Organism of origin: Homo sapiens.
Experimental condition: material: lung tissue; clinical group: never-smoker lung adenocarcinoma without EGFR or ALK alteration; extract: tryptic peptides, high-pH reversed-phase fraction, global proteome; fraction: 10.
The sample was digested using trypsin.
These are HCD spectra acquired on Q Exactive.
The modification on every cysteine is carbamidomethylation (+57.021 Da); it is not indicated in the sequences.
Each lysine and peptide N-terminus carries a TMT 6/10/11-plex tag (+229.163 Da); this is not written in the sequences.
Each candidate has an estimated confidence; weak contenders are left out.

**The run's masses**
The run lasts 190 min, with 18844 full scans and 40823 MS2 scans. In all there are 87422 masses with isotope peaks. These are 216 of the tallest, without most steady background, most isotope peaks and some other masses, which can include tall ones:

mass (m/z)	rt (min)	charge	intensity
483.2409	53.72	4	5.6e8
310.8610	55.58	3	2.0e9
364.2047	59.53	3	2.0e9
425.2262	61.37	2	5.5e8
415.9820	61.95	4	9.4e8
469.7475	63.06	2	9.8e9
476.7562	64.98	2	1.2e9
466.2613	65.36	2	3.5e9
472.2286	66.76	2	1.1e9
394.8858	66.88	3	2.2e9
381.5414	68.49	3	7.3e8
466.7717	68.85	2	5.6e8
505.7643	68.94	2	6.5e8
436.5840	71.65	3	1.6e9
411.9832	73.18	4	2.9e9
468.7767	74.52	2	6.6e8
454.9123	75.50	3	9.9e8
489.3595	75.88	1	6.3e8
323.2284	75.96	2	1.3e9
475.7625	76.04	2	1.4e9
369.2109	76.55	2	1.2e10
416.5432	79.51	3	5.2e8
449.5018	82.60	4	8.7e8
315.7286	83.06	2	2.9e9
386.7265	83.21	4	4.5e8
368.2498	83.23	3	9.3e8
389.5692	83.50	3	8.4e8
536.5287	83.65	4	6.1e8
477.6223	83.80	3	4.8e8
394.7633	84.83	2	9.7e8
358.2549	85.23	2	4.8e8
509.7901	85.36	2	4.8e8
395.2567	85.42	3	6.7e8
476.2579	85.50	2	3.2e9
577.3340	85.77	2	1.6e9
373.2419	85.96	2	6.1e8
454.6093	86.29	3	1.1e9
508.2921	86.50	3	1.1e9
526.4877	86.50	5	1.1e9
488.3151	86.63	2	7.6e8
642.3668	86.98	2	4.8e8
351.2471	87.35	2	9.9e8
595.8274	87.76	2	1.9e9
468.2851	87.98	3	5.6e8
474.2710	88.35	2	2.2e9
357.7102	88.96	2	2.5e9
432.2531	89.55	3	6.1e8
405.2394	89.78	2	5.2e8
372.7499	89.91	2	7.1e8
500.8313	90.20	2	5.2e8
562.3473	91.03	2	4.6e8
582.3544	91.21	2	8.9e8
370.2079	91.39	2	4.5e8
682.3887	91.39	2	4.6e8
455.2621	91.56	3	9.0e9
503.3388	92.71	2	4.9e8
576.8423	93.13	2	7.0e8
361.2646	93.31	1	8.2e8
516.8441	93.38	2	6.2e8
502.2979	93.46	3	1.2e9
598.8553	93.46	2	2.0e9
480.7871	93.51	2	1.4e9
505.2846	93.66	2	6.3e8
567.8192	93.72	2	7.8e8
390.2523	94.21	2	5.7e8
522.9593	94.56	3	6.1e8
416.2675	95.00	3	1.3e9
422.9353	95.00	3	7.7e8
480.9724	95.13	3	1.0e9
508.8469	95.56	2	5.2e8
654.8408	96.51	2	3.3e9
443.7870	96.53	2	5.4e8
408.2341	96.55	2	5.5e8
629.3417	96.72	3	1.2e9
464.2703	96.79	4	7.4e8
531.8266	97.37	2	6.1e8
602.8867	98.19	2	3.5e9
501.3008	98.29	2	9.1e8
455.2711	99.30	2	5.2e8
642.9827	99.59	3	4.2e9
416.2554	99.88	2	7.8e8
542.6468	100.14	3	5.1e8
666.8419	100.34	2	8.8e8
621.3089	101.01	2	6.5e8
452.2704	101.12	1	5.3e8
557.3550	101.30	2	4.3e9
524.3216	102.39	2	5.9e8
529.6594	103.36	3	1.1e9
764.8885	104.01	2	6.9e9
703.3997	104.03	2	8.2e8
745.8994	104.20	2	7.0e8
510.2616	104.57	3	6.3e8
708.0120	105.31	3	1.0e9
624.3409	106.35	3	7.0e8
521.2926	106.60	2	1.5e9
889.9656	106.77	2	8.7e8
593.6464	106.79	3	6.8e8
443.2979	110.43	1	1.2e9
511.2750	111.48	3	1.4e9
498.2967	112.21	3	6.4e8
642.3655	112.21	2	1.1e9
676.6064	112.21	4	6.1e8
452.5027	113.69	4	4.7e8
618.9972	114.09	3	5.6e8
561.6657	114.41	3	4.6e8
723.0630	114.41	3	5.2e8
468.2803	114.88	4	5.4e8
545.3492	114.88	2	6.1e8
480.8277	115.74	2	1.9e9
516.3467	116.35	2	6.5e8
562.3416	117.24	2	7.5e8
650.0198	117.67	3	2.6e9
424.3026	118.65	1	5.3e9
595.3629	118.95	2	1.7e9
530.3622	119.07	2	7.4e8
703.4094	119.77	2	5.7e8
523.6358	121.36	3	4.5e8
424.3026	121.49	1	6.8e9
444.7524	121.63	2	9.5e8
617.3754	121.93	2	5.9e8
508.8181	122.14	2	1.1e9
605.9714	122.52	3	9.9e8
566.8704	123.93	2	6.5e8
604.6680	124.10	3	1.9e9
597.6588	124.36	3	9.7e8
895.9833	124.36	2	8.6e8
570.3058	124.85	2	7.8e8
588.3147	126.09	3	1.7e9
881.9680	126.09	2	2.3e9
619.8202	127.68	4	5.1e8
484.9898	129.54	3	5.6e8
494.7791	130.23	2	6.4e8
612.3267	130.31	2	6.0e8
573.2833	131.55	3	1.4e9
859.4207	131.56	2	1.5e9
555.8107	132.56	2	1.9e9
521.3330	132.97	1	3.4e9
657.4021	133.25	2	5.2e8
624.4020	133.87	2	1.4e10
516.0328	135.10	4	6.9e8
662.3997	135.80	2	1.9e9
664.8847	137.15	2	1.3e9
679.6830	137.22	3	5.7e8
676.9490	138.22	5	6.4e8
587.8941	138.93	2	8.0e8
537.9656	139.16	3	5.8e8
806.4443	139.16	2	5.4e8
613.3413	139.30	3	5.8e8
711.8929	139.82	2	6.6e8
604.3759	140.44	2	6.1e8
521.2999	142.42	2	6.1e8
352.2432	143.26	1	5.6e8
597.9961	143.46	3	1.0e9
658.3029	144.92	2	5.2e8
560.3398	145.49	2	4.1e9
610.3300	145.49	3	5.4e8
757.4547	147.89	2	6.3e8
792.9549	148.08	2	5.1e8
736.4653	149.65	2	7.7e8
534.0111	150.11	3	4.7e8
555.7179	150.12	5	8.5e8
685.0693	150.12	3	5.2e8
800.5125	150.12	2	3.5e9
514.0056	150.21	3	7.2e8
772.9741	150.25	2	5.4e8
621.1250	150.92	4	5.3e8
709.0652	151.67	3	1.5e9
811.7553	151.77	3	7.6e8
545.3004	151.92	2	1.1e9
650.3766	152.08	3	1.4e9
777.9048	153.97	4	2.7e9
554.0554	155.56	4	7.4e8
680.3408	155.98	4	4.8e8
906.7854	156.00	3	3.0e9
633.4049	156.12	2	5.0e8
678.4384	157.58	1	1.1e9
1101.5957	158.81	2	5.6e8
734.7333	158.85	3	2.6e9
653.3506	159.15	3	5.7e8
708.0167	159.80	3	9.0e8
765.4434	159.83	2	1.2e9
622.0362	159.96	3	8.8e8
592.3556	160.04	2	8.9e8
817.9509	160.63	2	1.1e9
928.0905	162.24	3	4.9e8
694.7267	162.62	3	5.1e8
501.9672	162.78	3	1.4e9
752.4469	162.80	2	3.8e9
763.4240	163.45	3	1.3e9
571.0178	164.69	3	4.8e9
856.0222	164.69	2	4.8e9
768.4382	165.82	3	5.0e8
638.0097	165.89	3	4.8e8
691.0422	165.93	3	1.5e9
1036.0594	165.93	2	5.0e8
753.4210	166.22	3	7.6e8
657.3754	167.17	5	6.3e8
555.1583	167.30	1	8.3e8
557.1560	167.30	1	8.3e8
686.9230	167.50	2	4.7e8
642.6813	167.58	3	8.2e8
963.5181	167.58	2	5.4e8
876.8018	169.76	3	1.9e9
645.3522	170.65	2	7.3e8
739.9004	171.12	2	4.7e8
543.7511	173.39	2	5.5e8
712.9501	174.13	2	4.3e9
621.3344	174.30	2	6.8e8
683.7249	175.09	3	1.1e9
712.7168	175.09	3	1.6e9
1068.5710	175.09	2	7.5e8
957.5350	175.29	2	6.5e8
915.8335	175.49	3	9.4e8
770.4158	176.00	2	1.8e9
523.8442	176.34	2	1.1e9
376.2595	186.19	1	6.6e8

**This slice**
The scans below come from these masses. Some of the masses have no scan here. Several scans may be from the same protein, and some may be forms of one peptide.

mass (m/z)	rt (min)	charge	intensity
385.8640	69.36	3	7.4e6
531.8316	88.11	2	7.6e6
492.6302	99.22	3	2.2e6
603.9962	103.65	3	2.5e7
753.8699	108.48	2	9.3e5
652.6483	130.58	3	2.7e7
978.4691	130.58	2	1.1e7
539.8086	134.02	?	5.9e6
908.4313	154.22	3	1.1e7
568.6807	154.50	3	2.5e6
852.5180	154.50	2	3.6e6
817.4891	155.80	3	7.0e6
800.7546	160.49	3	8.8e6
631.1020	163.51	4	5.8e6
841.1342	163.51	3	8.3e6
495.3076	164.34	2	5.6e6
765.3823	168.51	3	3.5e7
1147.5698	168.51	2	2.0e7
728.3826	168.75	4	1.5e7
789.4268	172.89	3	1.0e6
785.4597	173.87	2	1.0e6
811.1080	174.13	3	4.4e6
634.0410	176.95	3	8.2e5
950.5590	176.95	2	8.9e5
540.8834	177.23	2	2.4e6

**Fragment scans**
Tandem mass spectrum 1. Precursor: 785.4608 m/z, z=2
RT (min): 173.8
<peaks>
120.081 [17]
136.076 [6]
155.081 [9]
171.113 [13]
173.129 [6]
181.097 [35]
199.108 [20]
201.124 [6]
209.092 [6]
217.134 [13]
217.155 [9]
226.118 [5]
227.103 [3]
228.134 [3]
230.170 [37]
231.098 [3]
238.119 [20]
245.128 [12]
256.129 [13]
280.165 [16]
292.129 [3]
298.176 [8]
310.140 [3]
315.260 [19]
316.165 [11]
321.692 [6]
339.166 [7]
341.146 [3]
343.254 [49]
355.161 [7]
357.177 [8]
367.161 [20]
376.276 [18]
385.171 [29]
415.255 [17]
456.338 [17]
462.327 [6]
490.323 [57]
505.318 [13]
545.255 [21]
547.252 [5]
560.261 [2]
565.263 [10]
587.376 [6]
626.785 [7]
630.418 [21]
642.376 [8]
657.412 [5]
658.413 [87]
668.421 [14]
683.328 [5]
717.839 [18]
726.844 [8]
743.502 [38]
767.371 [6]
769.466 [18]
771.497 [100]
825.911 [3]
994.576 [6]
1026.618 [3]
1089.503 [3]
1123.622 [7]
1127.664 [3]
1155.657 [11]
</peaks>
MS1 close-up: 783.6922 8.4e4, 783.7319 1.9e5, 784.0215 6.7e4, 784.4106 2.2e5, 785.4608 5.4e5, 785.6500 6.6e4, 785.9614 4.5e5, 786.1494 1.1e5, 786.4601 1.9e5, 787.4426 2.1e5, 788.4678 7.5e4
Proposed peptides:
- IFPAIPGTEPTVV, secure
Source protein: Vacuolar protein sorting-associated protein 11 homolog (VPS11, Q9H270)
Identified fragments: Imm-F at 120.081; y2 at 217.155; whole tag at 230.170; int(PGT-H2O) at 238.119; int(PGT) at 256.129; int(PTV-H2O) at 280.165; int(PTV) at 298.176; a1 at 315.260; int(FPA) at 316.165; b1 at 343.254; int(PGTE) at 385.171; y4 at 415.255; a2 at 462.327; b2 at 490.323; b3 at 587.376; a4 at 630.418; b4 at 658.413; a5 at 743.502; b5 at 771.497; b8 at 1026.618; a9 at 1127.664; b9 at 1155.657

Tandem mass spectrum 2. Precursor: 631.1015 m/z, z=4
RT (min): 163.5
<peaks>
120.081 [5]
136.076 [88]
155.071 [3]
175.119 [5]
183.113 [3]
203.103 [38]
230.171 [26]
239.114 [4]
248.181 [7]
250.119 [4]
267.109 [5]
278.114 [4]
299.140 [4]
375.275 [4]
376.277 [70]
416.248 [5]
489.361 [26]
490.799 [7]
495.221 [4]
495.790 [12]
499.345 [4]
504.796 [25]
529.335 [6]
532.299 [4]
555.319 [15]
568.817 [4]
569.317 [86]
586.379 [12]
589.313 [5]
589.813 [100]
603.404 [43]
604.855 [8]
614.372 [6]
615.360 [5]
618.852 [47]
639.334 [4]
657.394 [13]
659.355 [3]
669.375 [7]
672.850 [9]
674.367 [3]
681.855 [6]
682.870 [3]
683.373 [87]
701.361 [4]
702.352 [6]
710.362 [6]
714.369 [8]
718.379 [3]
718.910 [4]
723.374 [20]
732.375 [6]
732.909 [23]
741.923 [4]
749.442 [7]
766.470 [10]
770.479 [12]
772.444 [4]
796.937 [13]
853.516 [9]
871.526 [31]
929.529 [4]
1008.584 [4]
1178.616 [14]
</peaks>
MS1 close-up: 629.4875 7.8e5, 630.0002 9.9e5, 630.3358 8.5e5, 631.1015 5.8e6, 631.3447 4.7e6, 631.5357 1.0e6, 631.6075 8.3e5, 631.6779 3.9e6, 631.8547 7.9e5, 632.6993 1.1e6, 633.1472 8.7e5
Proposed peptides:
- WLQLTHEVEVQYYNIK, secure
Source protein: Stromal interaction molecule 1 (STIM1, Q13586) (or a close relative)
Identified fragments: Imm-Y at 136.076; whole tag at 230.171; int(TH) at 239.114; int(YN-CO) at 250.119; int(HE) at 267.109; int(YN) at 278.114; y1 at 376.277; b1 at 416.248; y2 at 489.361; int(HEVE) at 495.221; b6-H2O^2+ at 495.790; b6^2+ at 504.796; b2 at 529.335; b7^2+ at 569.317; y3-NH3 at 586.379; y3 at 603.404; b8^2+ at 618.852; b3 at 657.394; b9-H2O^2+ at 674.367; b9^2+ at 683.373; b10^2+ at 732.909; y4-NH3 at 749.442; y4 at 766.470; b4 at 770.479; b11^2+ at 796.937; b5-H2O at 853.516; b5 at 871.526; y5 at 929.529; b6 at 1008.584

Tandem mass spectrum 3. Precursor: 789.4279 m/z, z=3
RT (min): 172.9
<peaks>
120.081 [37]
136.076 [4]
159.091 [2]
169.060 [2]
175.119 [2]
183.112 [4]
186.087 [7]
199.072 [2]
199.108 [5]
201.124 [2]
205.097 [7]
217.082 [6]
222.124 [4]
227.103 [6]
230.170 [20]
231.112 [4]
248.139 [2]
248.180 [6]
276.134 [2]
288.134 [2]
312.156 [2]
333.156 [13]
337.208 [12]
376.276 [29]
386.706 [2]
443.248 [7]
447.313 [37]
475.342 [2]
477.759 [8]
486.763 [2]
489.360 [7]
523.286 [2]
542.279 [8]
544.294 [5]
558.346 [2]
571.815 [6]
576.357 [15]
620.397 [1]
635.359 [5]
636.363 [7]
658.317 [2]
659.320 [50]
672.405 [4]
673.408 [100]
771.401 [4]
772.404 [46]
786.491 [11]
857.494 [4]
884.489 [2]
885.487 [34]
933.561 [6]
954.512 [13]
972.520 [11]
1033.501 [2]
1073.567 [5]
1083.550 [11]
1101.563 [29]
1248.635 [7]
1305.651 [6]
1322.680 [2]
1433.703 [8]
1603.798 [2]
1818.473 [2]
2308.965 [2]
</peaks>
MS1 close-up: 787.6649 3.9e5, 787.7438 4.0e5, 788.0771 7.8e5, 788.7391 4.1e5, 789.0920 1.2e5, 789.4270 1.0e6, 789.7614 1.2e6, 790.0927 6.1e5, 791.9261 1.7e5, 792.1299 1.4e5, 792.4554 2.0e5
Proposed peptides:
- GQEDLLSEFGQFLPEAK, secure
Source protein: Paired amphipathic helix protein Sin3b (SIN3B, O75182)
Identified fragments: Imm-F at 120.081; int(LS-H2O) at 183.112; int(GQ) at 186.087; int(SE-H2O) at 199.072; int(PE-CO) at 199.108; int(LS) at 201.124; int(FG) at 205.097; int(SE) at 217.082; int(PE) at 227.103; whole tag at 230.170; int(QF-CO) at 248.139; int(QF) at 276.134; int(FGQ) at 333.156; y4^2+ at 337.208; y1 at 376.276; int(LLSE) at 443.248; y2 at 447.313; b3 at 544.294; y3-H2O at 558.346; y3 at 576.357; b4 at 659.320; y4 at 673.408; b5 at 772.404; y5 at 786.491; a6 at 857.494; b6 at 885.487; y6 at 933.561; b7-H2O at 954.512; b7 at 972.520; a8 at 1073.567; b8-H2O at 1083.550; b8 at 1101.563; b9 at 1248.635; b10 at 1305.651; b11 at 1433.703

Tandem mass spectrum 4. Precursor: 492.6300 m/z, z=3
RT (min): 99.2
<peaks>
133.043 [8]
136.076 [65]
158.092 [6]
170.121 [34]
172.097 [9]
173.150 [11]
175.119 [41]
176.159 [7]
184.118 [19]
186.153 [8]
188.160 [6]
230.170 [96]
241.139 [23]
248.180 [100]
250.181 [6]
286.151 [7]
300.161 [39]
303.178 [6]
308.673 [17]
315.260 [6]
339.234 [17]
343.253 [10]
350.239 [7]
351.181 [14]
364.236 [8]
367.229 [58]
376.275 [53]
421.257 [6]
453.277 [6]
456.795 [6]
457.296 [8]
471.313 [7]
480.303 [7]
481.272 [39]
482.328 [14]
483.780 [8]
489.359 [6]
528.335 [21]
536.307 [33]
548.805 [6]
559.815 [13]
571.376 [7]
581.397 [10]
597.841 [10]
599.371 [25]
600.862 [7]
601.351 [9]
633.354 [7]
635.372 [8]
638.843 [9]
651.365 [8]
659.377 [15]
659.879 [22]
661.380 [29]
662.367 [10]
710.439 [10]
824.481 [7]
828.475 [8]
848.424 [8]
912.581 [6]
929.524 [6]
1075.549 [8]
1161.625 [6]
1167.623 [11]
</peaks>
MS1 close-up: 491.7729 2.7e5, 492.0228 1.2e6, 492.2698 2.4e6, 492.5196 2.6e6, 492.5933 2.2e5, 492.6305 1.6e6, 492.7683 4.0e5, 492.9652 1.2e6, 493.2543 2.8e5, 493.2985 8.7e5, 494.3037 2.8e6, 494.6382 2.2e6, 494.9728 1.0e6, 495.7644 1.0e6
Proposed peptides:
- IRVENVCK, secure
Source protein: Diphthine--ammonia ligase (DPH6, Q7L8W6)
Identified fragments: Imm-C(cam) at 133.043; whole tag at 230.170; b2^2+ at 250.181; a1 at 315.260; b1 at 343.253; b4^2+ at 364.236; y1 at 376.275; b5^2+ at 421.257; b2-NH3 at 482.328; y2 at 536.307; b3-NH3 at 581.397; y3 at 635.372; b4-NH3 at 710.439; b5-NH3 at 824.481

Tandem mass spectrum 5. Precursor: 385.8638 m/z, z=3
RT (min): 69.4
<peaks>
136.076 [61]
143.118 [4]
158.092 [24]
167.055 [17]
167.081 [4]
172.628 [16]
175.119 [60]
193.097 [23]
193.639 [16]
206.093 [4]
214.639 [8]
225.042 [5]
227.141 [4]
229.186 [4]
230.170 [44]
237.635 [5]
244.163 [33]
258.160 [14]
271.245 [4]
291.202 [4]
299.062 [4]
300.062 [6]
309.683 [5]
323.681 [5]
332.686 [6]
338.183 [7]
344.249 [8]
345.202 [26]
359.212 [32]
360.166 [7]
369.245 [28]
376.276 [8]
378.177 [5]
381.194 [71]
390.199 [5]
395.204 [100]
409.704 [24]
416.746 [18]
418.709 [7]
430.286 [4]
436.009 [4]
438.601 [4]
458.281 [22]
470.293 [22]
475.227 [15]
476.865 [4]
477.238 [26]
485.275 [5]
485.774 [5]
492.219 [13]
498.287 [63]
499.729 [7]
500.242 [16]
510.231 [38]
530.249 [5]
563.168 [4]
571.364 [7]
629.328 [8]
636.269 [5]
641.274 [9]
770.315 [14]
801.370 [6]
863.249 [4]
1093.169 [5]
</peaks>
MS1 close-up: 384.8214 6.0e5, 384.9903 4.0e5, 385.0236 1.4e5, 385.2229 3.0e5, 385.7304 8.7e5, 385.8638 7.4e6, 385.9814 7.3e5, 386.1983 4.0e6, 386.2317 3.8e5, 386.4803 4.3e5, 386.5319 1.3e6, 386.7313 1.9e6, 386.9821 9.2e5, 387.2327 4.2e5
Proposed peptides:
- REMDGYR, secure
Source protein: UDP-glucose:glycoprotein glucosyltransferase 1 (UGGT1, Q9NYU2) (or a close relative)
Identified fragments: Imm-Y at 136.076; y1-NH3 at 158.092; y1 at 175.119; b1^2+ at 193.639; whole tag at 230.170; b2^2+ at 258.160; b3^2+ at 323.681; y2 at 338.183; y3-NH3 at 378.177; b4^2+ at 381.194; y3 at 395.204; b5^2+ at 409.704; y4-H2O at 492.219; b2-NH3 at 498.287; y4 at 510.231; b3-NH3 at 629.328; y5 at 641.274; y6 at 770.315; b5-NH3 at 801.370

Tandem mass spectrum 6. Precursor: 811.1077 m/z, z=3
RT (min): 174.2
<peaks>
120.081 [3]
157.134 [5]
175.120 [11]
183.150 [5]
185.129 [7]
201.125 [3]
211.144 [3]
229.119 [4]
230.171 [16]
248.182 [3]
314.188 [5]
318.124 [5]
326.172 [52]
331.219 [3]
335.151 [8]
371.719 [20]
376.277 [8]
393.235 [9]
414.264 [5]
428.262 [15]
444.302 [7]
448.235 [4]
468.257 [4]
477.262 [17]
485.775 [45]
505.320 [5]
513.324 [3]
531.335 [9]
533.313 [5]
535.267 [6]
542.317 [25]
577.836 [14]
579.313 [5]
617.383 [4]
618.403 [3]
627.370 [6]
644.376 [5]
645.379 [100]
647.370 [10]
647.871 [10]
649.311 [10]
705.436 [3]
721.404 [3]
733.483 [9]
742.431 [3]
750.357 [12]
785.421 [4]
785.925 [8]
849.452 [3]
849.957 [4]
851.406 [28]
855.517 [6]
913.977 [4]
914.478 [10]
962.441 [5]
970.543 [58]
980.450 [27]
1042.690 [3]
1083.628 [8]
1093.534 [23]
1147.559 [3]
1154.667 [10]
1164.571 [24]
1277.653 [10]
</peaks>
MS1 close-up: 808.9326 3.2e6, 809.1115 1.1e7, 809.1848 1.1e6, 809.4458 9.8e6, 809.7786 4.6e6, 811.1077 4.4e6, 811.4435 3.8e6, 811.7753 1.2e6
Proposed peptides:
- TLSNPLDLALALETTNSLCR, secure
Source protein: SURP and G-patch domain-containing protein 2 (SUGP2, Q8IX01)
Identified fragments: int(LA-CO) at 157.134; y1 at 175.120; int(PL-CO) at 183.150; int(LA) at 185.129; int(LS) at 201.125; int(PL) at 211.144; int(LD) at 229.119; whole tag at 230.171; y2-NH3 at 318.124; int(PLD) at 326.172; b1 at 331.219; y2 at 335.151; b2 at 444.302; y3 at 448.235; b3-H2O at 513.324; b3 at 531.335; y4 at 535.267; a4 at 617.383; b4-H2O at 627.370; b4 at 645.379; y5 at 649.311; b5 at 742.431; y6 at 750.357; y7 at 851.406; b6 at 855.517; y8-H2O at 962.441; b7 at 970.543; y8 at 980.450; b8 at 1083.628; y9 at 1093.534; b9 at 1154.667; y10 at 1164.571; y11 at 1277.653

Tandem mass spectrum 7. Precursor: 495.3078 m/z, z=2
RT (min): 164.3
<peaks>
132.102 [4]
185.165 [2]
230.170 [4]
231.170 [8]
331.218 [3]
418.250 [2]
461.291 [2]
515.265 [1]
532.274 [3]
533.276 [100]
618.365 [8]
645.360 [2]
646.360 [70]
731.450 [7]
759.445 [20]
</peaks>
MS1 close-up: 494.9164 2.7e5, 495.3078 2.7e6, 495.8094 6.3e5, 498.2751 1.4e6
Proposed peptides:
- TSDLIVL, secure
Source protein: TAR DNA-binding protein 43 (TARDBP, Q13148)
Identified fragments: y1 at 132.102; whole tag at 230.170; y2 at 231.170; b1 at 331.218; b2 at 418.250; b3-H2O at 515.265; b3 at 533.276; a4 at 618.365; b4 at 646.360; a5 at 731.450; b5 at 759.445

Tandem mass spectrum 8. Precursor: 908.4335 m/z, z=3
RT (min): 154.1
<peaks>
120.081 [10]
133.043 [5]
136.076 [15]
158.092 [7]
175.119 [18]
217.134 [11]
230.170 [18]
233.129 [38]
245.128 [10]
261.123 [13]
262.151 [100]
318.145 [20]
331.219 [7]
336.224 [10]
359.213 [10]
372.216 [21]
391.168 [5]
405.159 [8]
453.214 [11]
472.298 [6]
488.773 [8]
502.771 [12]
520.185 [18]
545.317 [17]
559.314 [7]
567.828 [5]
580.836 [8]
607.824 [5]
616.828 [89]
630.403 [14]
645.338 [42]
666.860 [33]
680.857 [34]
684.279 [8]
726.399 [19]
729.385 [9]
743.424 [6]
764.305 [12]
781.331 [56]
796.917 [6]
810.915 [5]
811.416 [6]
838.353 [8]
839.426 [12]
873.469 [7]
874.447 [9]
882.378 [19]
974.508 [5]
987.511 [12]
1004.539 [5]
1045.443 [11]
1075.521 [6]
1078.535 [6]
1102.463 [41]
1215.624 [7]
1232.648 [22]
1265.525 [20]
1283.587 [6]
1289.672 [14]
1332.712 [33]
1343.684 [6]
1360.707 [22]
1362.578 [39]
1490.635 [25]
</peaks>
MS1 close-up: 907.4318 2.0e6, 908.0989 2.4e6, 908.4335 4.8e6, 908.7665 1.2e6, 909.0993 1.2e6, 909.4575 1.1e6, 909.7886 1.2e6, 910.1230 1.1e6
Proposed peptides:
- ELRDFNLDGAPYGYTPFCDSR with an M+1 precursor, secure
Source protein: UDP-glucose:glycoprotein glucosyltransferase 1 (UGGT1, Q9NYU2)
Identified fragments: Imm-F at 120.081; Imm-C(cam) at 133.043; Imm-Y at 136.076; y1-NH3 at 158.092; y1 at 175.119; whole tag at 230.170; int(PY-CO) at 233.129; y2-NH3 at 245.128; int(PY) at 261.123; y2 at 262.151; int(PYG) at 318.145; a1 at 331.219; b1 at 359.213; b4^2+ at 372.216; y6^2+ at 391.168; int(PFC) at 405.159; b2 at 472.298; b6^2+ at 502.771; y4-NH3 at 520.185; b7^2+ at 559.314; b8-H2O^2+ at 607.824; b8^2+ at 616.828; b9^2+ at 645.338; b10^2+ at 680.857; y5 at 684.279; b4-NH3 at 726.399; b11^2+ at 729.385; b4 at 743.424; y6-NH3 at 764.305; y6 at 781.331; b12^2+ at 810.915; b12^2+ isotope at 811.416; b13^2+ at 839.426; b5-NH3 at 873.469; y7 at 882.378; b6-NH3 at 987.511; b6 at 1004.539; y8 at 1045.443; y9 at 1102.463; b8-NH3 at 1215.624; b8 at 1232.648; y10 at 1265.525; b9 at 1289.672; a10 at 1332.712; b10-NH3 at 1343.684; b10 at 1360.707; y11 at 1362.578; y13 at 1490.635

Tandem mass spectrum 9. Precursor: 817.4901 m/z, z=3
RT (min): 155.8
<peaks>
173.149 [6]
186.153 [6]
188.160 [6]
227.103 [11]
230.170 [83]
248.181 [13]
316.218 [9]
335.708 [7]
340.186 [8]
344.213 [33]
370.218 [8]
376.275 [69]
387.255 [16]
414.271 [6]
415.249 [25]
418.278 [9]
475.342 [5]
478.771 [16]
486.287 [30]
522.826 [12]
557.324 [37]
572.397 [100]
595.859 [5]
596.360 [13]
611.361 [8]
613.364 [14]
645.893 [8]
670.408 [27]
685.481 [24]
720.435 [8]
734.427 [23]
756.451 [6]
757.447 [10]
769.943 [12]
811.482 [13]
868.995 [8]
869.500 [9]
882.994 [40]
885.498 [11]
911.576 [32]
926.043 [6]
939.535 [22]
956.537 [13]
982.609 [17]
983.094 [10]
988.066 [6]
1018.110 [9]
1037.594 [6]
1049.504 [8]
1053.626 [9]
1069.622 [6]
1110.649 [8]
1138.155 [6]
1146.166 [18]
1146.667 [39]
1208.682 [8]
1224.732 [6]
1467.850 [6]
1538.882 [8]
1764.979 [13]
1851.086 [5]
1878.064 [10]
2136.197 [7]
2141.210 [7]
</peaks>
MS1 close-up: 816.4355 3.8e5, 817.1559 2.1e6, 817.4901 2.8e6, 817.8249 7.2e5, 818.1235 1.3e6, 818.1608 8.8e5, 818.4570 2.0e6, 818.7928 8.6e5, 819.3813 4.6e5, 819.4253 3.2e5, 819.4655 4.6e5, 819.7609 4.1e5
Proposed peptides:
- NAAALSQALRLEAPELPVK with an M+1 precursor, secure
Source protein: Selenoprotein H (SELENOH, Q8IZQ5)
Identified fragments: int(PE) at 227.103; whole tag at 230.170; a1 at 316.218; int(PEL) at 340.186; b1 at 344.213; y1 at 376.275; a2 at 387.255; b2 at 415.249; y2 at 475.342; b3 at 486.287; b4 at 557.324; y3 at 572.397; b10^2+ at 613.364; b5 at 670.408; y4 at 685.481; b12^2+ at 734.427; b6 at 757.447; b13^2+ at 769.943; p-NH3^3+ at 811.482; b15^2+ at 882.994; b7 at 885.498; y6 at 911.576; b16^2+ at 939.535; b8 at 956.537; y7 at 982.609; b17^2+ at 988.066; y17^2+ at 1018.110; b18^2+ at 1037.594; y18^2+ at 1053.626; b9 at 1069.622; y9 at 1224.732; b12 at 1467.850; b13 at 1538.882; b15 at 1764.979; b16 at 1878.064

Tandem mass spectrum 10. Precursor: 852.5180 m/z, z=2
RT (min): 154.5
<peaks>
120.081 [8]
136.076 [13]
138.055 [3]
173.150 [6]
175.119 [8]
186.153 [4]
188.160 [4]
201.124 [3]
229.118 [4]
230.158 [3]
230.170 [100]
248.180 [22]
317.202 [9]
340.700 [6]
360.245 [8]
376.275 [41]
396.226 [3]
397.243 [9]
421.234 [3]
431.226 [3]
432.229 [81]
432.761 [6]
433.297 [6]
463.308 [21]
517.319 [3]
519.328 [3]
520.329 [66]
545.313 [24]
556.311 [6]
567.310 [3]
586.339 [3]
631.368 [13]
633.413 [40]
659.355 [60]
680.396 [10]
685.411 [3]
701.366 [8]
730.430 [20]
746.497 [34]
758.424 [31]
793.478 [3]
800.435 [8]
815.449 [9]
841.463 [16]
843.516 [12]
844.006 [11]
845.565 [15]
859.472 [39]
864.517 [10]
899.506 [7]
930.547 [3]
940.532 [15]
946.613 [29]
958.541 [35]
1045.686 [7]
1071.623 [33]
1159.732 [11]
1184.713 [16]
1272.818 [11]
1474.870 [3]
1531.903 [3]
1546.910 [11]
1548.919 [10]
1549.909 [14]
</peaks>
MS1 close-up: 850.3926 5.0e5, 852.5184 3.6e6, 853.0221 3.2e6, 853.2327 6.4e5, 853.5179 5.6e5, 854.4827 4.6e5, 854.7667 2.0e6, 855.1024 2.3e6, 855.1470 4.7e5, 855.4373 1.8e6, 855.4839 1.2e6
Proposed peptides:
- SDINVTVLIGSK, secure
Source protein: RAD50-interacting protein 1 (RINT1, Q6NUQ1)
Identified fragments: int(VT) at 201.124; int(DI) at 229.118; whole tag at 230.170; b1 at 317.202; y1 at 376.275; b2 at 432.229; y2 at 463.308; a3 at 517.319; y3 at 520.329; b3 at 545.313; y4 at 633.413; b4 at 659.355; y11-H2O^2+ at 685.411; a5 at 730.430; y5 at 746.497; b5 at 758.424; b6-H2O at 841.463; p-H2O^2+ at 843.516; p-NH3^2+ at 844.006; y6 at 845.565; b6 at 859.472; a7 at 930.547; b7-H2O at 940.532; y7 at 946.613; b7 at 958.541; y8 at 1045.686; b8 at 1071.623; y9 at 1159.732; b9 at 1184.713; y10 at 1272.818

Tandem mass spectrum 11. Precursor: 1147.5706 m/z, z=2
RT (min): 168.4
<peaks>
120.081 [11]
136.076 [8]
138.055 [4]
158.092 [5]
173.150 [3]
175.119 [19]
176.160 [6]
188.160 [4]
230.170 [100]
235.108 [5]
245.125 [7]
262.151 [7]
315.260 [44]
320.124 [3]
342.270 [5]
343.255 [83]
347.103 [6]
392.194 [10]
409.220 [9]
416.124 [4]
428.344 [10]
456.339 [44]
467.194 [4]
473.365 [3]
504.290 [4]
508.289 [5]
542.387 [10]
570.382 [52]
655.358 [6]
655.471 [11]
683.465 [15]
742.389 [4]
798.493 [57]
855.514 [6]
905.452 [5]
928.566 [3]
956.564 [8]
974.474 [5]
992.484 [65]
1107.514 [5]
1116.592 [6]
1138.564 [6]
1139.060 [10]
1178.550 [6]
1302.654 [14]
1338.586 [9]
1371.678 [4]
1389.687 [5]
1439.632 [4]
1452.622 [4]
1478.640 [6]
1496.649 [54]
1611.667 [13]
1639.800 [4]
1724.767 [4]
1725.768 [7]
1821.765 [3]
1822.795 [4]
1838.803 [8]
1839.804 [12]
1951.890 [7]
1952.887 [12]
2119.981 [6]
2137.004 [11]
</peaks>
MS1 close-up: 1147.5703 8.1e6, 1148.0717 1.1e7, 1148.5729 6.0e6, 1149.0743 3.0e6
Proposed peptides:
- LLNLDGTCADSYSFVFSR, secure
Source protein: Retinol-binding protein 4 (RBP4, P02753)
Identified fragments: Imm-F at 120.081; Imm-Y at 136.076; y1-NH3 at 158.092; y1 at 175.119; whole tag at 230.170; int(SF) at 235.108; y2-NH3 at 245.125; y2 at 262.151; a1 at 315.260; b1 at 343.255; int(CAD) at 347.103; y3-NH3 at 392.194; y3 at 409.220; a2 at 428.344; b2 at 456.339; y4 at 508.289; a3 at 542.387; b3 at 570.382; y5 at 655.358; a4 at 655.471; b4 at 683.465; y6 at 742.389; b5 at 798.493; b6 at 855.514; y7 at 905.452; a7 at 928.566; b7 at 956.564; y8-H2O at 974.474; y8 at 992.484; y9 at 1107.514; b8 at 1116.592; p-H2O^2+ at 1138.564; p-NH3^2+ at 1139.060; y10 at 1178.550; b10 at 1302.654; y11 at 1338.586; b11-H2O at 1371.678; b11 at 1389.687; y12 at 1439.632; y13-H2O at 1478.640; y13 at 1496.649; y14 at 1611.667; b13 at 1639.800; y15 at 1724.767; y15 isotope at 1725.768; y16-NH3 at 1821.765; y16 at 1838.803; y16 isotope at 1839.804; y17 at 1951.890; y17 isotope at 1952.887

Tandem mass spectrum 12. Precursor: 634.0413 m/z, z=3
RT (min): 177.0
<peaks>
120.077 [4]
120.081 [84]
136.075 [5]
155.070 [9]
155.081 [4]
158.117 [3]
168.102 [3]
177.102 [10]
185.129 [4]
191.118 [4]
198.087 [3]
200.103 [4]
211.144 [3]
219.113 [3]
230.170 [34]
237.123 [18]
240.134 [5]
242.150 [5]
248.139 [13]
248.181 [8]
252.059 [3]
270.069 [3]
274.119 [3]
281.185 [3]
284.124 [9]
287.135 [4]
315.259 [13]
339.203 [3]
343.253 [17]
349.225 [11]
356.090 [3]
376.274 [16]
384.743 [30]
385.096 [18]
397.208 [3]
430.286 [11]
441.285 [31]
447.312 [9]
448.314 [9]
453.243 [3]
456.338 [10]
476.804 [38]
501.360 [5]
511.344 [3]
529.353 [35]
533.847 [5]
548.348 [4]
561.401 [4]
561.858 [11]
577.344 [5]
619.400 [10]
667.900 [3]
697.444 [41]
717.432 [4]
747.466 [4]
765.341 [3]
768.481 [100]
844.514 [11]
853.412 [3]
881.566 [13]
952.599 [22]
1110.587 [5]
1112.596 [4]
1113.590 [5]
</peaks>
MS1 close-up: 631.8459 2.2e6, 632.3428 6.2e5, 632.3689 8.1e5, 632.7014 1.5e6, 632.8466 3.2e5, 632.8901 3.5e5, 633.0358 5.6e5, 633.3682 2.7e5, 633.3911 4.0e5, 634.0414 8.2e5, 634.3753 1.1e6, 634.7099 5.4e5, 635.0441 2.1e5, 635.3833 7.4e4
Proposed peptides:
- LSVPAALALGSAALGAAFA, probable
Source protein: Catechol O-methyltransferase domain-containing protein 1 (COMTD1, Q86VU5)
Identified fragments: Imm-F at 120.081; int(AL) at 185.129; int(GAA) at 200.103; y2-H2O at 219.113; whole tag at 230.170; y2 at 237.123; int(PAA) at 240.134; int(ALG) at 242.150; int(GSAA) at 287.135; a1 at 315.259; int(VPAA) at 339.203; b1 at 343.253; b2 at 430.286; a3 at 501.360; b3-H2O at 511.344; b3 at 529.353; b5 at 697.444; b6 at 768.481; b7 at 881.566; b8 at 952.599

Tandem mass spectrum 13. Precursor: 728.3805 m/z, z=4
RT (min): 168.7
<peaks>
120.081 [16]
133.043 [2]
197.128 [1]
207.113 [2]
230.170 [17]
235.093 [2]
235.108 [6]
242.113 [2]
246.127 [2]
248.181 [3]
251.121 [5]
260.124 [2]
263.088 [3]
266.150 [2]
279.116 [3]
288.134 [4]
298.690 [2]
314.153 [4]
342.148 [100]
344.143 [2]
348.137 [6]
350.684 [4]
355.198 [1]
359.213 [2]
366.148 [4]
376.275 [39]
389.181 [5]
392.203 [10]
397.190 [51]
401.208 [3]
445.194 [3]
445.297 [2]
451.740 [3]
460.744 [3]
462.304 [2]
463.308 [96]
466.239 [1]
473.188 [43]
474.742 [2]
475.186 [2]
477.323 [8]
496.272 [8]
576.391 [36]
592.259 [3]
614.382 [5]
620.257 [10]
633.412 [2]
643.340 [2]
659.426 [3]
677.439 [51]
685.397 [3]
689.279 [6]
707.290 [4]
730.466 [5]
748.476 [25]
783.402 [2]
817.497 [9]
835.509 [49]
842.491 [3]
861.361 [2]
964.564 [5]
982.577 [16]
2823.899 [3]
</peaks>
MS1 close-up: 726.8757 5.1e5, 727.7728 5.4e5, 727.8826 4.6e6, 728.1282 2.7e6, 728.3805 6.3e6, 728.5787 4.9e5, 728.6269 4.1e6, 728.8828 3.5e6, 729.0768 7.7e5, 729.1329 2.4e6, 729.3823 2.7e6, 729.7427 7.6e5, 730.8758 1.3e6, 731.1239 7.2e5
Proposed peptides:
- EHFGTFFECLQESLLDLHTK with an M+1 precursor, probable
Source protein: Small subunit processome component 20 homolog (UTP20, O75691)
Identified fragments: Imm-F at 120.081; Imm-C(cam) at 133.043; whole tag at 230.170; y3-H2O^2+ at 298.690; b4^2+ at 350.684; b1 at 359.213; y1 at 376.275; b5-H2O^2+ at 392.203; b5^2+ at 401.208; b6^2+ at 474.742; y2 at 477.323; b2 at 496.272; y3 at 614.382; b3 at 643.340; b5-H2O at 783.402; y5 at 842.491

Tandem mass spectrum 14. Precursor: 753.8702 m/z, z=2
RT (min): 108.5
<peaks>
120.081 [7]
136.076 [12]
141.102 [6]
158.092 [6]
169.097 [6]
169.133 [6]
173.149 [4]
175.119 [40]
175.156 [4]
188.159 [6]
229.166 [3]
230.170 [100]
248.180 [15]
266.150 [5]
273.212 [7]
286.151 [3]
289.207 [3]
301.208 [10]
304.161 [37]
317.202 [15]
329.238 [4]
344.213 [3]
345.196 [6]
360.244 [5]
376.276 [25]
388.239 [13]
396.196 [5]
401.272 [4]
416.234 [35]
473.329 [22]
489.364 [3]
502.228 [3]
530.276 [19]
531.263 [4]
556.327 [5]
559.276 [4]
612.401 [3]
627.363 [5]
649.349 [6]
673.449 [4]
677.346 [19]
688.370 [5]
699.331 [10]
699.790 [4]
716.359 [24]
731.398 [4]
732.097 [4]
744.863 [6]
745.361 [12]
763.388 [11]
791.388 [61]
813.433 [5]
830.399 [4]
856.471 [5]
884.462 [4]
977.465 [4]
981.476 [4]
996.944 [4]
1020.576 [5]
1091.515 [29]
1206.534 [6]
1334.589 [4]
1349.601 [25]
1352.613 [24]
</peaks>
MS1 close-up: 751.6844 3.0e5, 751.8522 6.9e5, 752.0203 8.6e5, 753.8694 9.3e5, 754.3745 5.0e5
Proposed peptides:
- ADNFNPVSEER, secure
Source protein: Cation-dependent mannose-6-phosphate receptor (M6PR, P20645)
Identified fragments: Imm-F at 120.081; y1-NH3 at 158.092; y1 at 175.119; whole tag at 230.170; a1 at 273.212; y2-H2O at 286.151; b1 at 301.208; y2 at 304.161; a2 at 388.239; b2 at 416.234; y4-H2O at 502.228; b3 at 530.276; a4 at 649.349; b4 at 677.346; y6-NH3 at 699.331; y6 at 716.359; p-H2O^2+ at 744.863; p-NH3^2+ at 745.361; a5 at 763.388; b5 at 791.388; y7 at 830.399; y8 at 977.465; y9 at 1091.515; y10 at 1206.534

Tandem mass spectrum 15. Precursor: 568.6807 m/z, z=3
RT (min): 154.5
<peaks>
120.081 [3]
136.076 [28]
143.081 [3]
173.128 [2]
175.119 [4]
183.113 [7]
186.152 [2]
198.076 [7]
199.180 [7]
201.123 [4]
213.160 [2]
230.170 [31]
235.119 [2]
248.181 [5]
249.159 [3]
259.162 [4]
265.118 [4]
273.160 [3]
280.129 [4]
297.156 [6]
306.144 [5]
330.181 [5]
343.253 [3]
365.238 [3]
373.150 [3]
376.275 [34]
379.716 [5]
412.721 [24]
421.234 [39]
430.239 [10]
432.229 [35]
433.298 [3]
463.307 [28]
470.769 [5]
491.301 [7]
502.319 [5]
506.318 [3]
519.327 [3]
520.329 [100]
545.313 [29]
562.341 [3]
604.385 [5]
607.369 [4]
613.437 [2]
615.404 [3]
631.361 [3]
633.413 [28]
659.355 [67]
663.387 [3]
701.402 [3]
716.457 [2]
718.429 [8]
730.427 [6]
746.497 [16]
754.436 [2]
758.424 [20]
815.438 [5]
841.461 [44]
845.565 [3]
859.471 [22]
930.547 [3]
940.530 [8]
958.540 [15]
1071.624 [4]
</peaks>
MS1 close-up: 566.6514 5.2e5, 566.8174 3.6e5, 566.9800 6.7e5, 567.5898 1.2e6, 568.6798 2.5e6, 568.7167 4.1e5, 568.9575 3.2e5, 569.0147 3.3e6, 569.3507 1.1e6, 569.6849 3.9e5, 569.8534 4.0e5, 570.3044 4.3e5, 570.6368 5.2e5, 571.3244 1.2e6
The same neutral mass as scan 10, at another charge and at about the same time. Shared peaks include scan 10's b7, b8, y1, y2, y3, y4, y5 and y6.
Proposed peptides:
- SDINVTVLIGSK, secure
Source protein: RAD50-interacting protein 1 (RINT1, Q6NUQ1)
Identified fragments: int(VT-CO) at 173.128; int(VT-H2O) at 183.113; int(VT) at 201.123; int(VL) at 213.160; whole tag at 230.170; y5-NH3^2+ at 365.238; y1 at 376.275; b2 at 432.229; y2 at 463.307; y3-H2O at 502.319; y3 at 520.329; b3 at 545.313; y4-H2O at 615.404; a4 at 631.361; y4 at 633.413; b4 at 659.355; a5 at 730.427; y5 at 746.497; b5 at 758.424; b6-H2O at 841.461; y6 at 845.565; b6 at 859.471; a7 at 930.547; b7-H2O at 940.530; b7 at 958.540; b8 at 1071.624

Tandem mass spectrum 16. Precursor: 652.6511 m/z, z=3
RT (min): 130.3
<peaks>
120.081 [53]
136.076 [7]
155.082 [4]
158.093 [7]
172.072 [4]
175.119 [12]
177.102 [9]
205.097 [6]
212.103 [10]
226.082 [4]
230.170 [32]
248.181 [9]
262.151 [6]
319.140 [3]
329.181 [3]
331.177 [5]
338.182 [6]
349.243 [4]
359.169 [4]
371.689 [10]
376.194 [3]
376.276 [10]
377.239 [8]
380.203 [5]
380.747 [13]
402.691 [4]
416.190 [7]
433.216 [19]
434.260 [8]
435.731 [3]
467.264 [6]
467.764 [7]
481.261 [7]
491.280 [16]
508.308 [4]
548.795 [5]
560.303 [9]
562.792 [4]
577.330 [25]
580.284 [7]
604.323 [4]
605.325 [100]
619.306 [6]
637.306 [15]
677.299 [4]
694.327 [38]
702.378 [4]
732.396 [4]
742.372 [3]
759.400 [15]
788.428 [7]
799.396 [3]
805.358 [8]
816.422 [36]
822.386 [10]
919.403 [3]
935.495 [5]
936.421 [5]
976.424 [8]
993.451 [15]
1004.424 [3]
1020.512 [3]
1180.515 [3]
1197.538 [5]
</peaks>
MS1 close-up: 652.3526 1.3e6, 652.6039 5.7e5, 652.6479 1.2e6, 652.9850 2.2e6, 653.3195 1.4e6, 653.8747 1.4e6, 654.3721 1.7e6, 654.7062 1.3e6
Proposed peptides:
- FGGNPGGFGNQGGFGNSR, secure
Source protein: TAR DNA-binding protein 43 (TARDBP, Q13148)
Identified fragments: Imm-F at 120.081; int(PG) at 155.082; y1-NH3 at 158.093; int(GN) at 172.072; y1 at 175.119; int(GF-CO) at 177.102; int(GF) at 205.097; int(NP) at 212.103; whole tag at 230.170; y2 at 262.151; int(FGN) at 319.140; a1 at 349.243; y3-NH3 at 359.169; y3 at 376.194; b1 at 377.239; y8-H2O^2+ at 402.691; y4-NH3 at 416.190; y4 at 433.216; b2 at 434.260; b3 at 491.280; a4 at 577.330; y5 at 580.284; b4 at 605.325; y6 at 637.306; y7-NH3 at 677.299; y7 at 694.327; b5 at 702.378; b6-NH3 at 742.372; b6 at 759.400; a7 at 788.428; b7-NH3 at 799.396; y8-NH3 at 805.358; b7 at 816.422; y8 at 822.386; y9-NH3 at 919.403; y9 at 936.421; y10-NH3 at 976.424; y10 at 993.451; b9 at 1020.512; y12-NH3 at 1180.515; y12 at 1197.538

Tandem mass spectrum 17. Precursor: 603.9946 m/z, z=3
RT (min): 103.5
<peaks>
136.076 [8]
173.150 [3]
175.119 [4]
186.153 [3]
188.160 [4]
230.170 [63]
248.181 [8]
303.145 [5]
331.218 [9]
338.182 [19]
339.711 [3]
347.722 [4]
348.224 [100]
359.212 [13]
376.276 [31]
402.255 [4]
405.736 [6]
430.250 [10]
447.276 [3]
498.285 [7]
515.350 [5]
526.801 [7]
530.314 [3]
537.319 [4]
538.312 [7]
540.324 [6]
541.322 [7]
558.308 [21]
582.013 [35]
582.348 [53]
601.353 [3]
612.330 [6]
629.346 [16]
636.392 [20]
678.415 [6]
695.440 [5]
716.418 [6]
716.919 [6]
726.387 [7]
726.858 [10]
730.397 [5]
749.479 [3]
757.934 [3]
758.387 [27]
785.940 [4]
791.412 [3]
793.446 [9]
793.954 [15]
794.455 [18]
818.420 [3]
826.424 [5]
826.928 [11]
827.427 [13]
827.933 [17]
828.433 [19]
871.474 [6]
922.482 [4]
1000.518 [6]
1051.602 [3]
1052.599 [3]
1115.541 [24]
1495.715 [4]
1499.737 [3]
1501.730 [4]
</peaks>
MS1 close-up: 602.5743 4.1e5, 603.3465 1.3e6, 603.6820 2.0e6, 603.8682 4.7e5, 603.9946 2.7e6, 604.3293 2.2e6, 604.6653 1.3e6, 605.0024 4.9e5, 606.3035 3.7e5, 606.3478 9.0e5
Proposed peptides:
- EAQAELEDYRK, secure
Source protein: Ankycorbin (RAI14, Q9P0K7)
Identified fragments: Imm-Y at 136.076; whole tag at 230.170; a1 at 331.218; y3-NH3^2+ at 339.711; y3^2+ at 348.224; b1 at 359.212; y1 at 376.276; a2 at 402.255; y4^2+ at 405.736; b2 at 430.250; y2-NH3 at 515.350; y6^2+ at 526.801; a3 at 530.314; b3 at 558.308; a4 at 601.353; b4 at 629.346; y3-NH3 at 678.415; y3 at 695.440; y10^2+ at 726.387; a5 at 730.397; b5 at 758.387; y4-NH3 at 793.446; b6 at 871.474; y5-NH3 at 922.482; b7 at 1000.518; y6 at 1052.599; b8 at 1115.541

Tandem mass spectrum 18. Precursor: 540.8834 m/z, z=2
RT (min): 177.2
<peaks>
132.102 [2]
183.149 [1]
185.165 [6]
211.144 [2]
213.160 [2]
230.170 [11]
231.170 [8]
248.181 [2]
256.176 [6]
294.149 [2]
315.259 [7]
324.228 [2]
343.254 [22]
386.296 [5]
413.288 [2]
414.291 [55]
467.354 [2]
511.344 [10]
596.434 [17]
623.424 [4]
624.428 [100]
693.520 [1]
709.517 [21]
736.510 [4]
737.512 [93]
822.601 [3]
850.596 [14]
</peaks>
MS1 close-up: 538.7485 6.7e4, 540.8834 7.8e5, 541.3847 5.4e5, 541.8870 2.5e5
Proposed peptides:
- LAPLLLVL, secure
Source protein: UDP-glucose:glycoprotein glucosyltransferase 1 (UGGT1, Q9NYU2)
Identified fragments: y1 at 132.102; int(PL-CO) at 183.149; int(PL) at 211.144; y2-H2O at 213.160; whole tag at 230.170; y2 at 231.170; a1 at 315.259; int(PLL) at 324.228; b1 at 343.254; a2 at 386.296; b2 at 414.291; b3 at 511.344; a4 at 596.434; b4 at 624.428; a5 at 709.517; b5 at 737.512; a6 at 822.601; b6 at 850.596

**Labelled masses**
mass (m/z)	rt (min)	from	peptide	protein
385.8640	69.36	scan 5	REMDGYR	UGGT1 (or a close relative)
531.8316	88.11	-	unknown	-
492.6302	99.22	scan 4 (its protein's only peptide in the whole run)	IRVENVCK	DPH6 (rests on one peptide)
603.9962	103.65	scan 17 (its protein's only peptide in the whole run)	EAQAELEDYRK	RAI14 (rests on one peptide)
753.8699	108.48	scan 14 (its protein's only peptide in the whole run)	ADNFNPVSEER	M6PR (rests on one peptide)
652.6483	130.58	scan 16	FGGNPGGFGNQGGFGNSR	TARDBP
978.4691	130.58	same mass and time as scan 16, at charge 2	FGGNPGGFGNQGGFGNSR	TARDBP
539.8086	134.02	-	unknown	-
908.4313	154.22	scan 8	ELRDFNLDGAPYGYTPFCDSR with an M+1 precursor	UGGT1
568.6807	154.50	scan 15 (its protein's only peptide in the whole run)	SDINVTVLIGSK	RINT1 (rests on one peptide)
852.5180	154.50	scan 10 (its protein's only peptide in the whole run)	SDINVTVLIGSK	RINT1 (rests on one peptide)
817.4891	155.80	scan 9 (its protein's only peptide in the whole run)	NAAALSQALRLEAPELPVK with an M+1 precursor	SELENOH (rests on one peptide)
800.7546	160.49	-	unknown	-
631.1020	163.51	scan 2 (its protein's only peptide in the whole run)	WLQLTHEVEVQYYNIK	STIM1 (or a close relative) (rests on one peptide)
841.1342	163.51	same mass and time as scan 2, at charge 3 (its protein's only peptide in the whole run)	WLQLTHEVEVQYYNIK	STIM1 (or a close relative) (rests on one peptide)
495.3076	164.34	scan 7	TSDLIVL	TARDBP
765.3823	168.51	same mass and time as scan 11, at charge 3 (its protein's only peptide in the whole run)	LLNLDGTCADSYSFVFSR	RBP4 (rests on one peptide)
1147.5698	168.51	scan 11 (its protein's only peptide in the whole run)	LLNLDGTCADSYSFVFSR	RBP4 (rests on one peptide)
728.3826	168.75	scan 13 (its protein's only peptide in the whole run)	EHFGTFFECLQESLLDLHTK with an M+1 precursor	UTP20 (rests on one peptide)
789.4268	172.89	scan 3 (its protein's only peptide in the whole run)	GQEDLLSEFGQFLPEAK	SIN3B (rests on one peptide)
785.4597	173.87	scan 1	IFPAIPGTEPTVV	VPS11
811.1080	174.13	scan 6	TLSNPLDLALALETTNSLCR	SUGP2
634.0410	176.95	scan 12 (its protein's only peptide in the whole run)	LSVPAALALGSAALGAAFA	COMTD1 (rests on one peptide)
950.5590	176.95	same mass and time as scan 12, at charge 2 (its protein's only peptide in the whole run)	LSVPAALALGSAALGAAFA	COMTD1 (rests on one peptide)
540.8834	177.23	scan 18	LAPLLLVL	UGGT1

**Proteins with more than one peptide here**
- Scans 5, 8 and 18: 3 peptides of UDP-glucose:glycoprotein glucosyltransferase 1 (UGGT1, Q9NYU2). These scans cover residues 1003-1010 and 1369-1396 of its 1555 residues. 1 of the peptides could also come from a close relative.
- Scans 7 and 16: 2 peptides of TAR DNA-binding protein 43 (TARDBP, Q13148). These scans cover residues 103-109 and 276-293 of its 414 residues.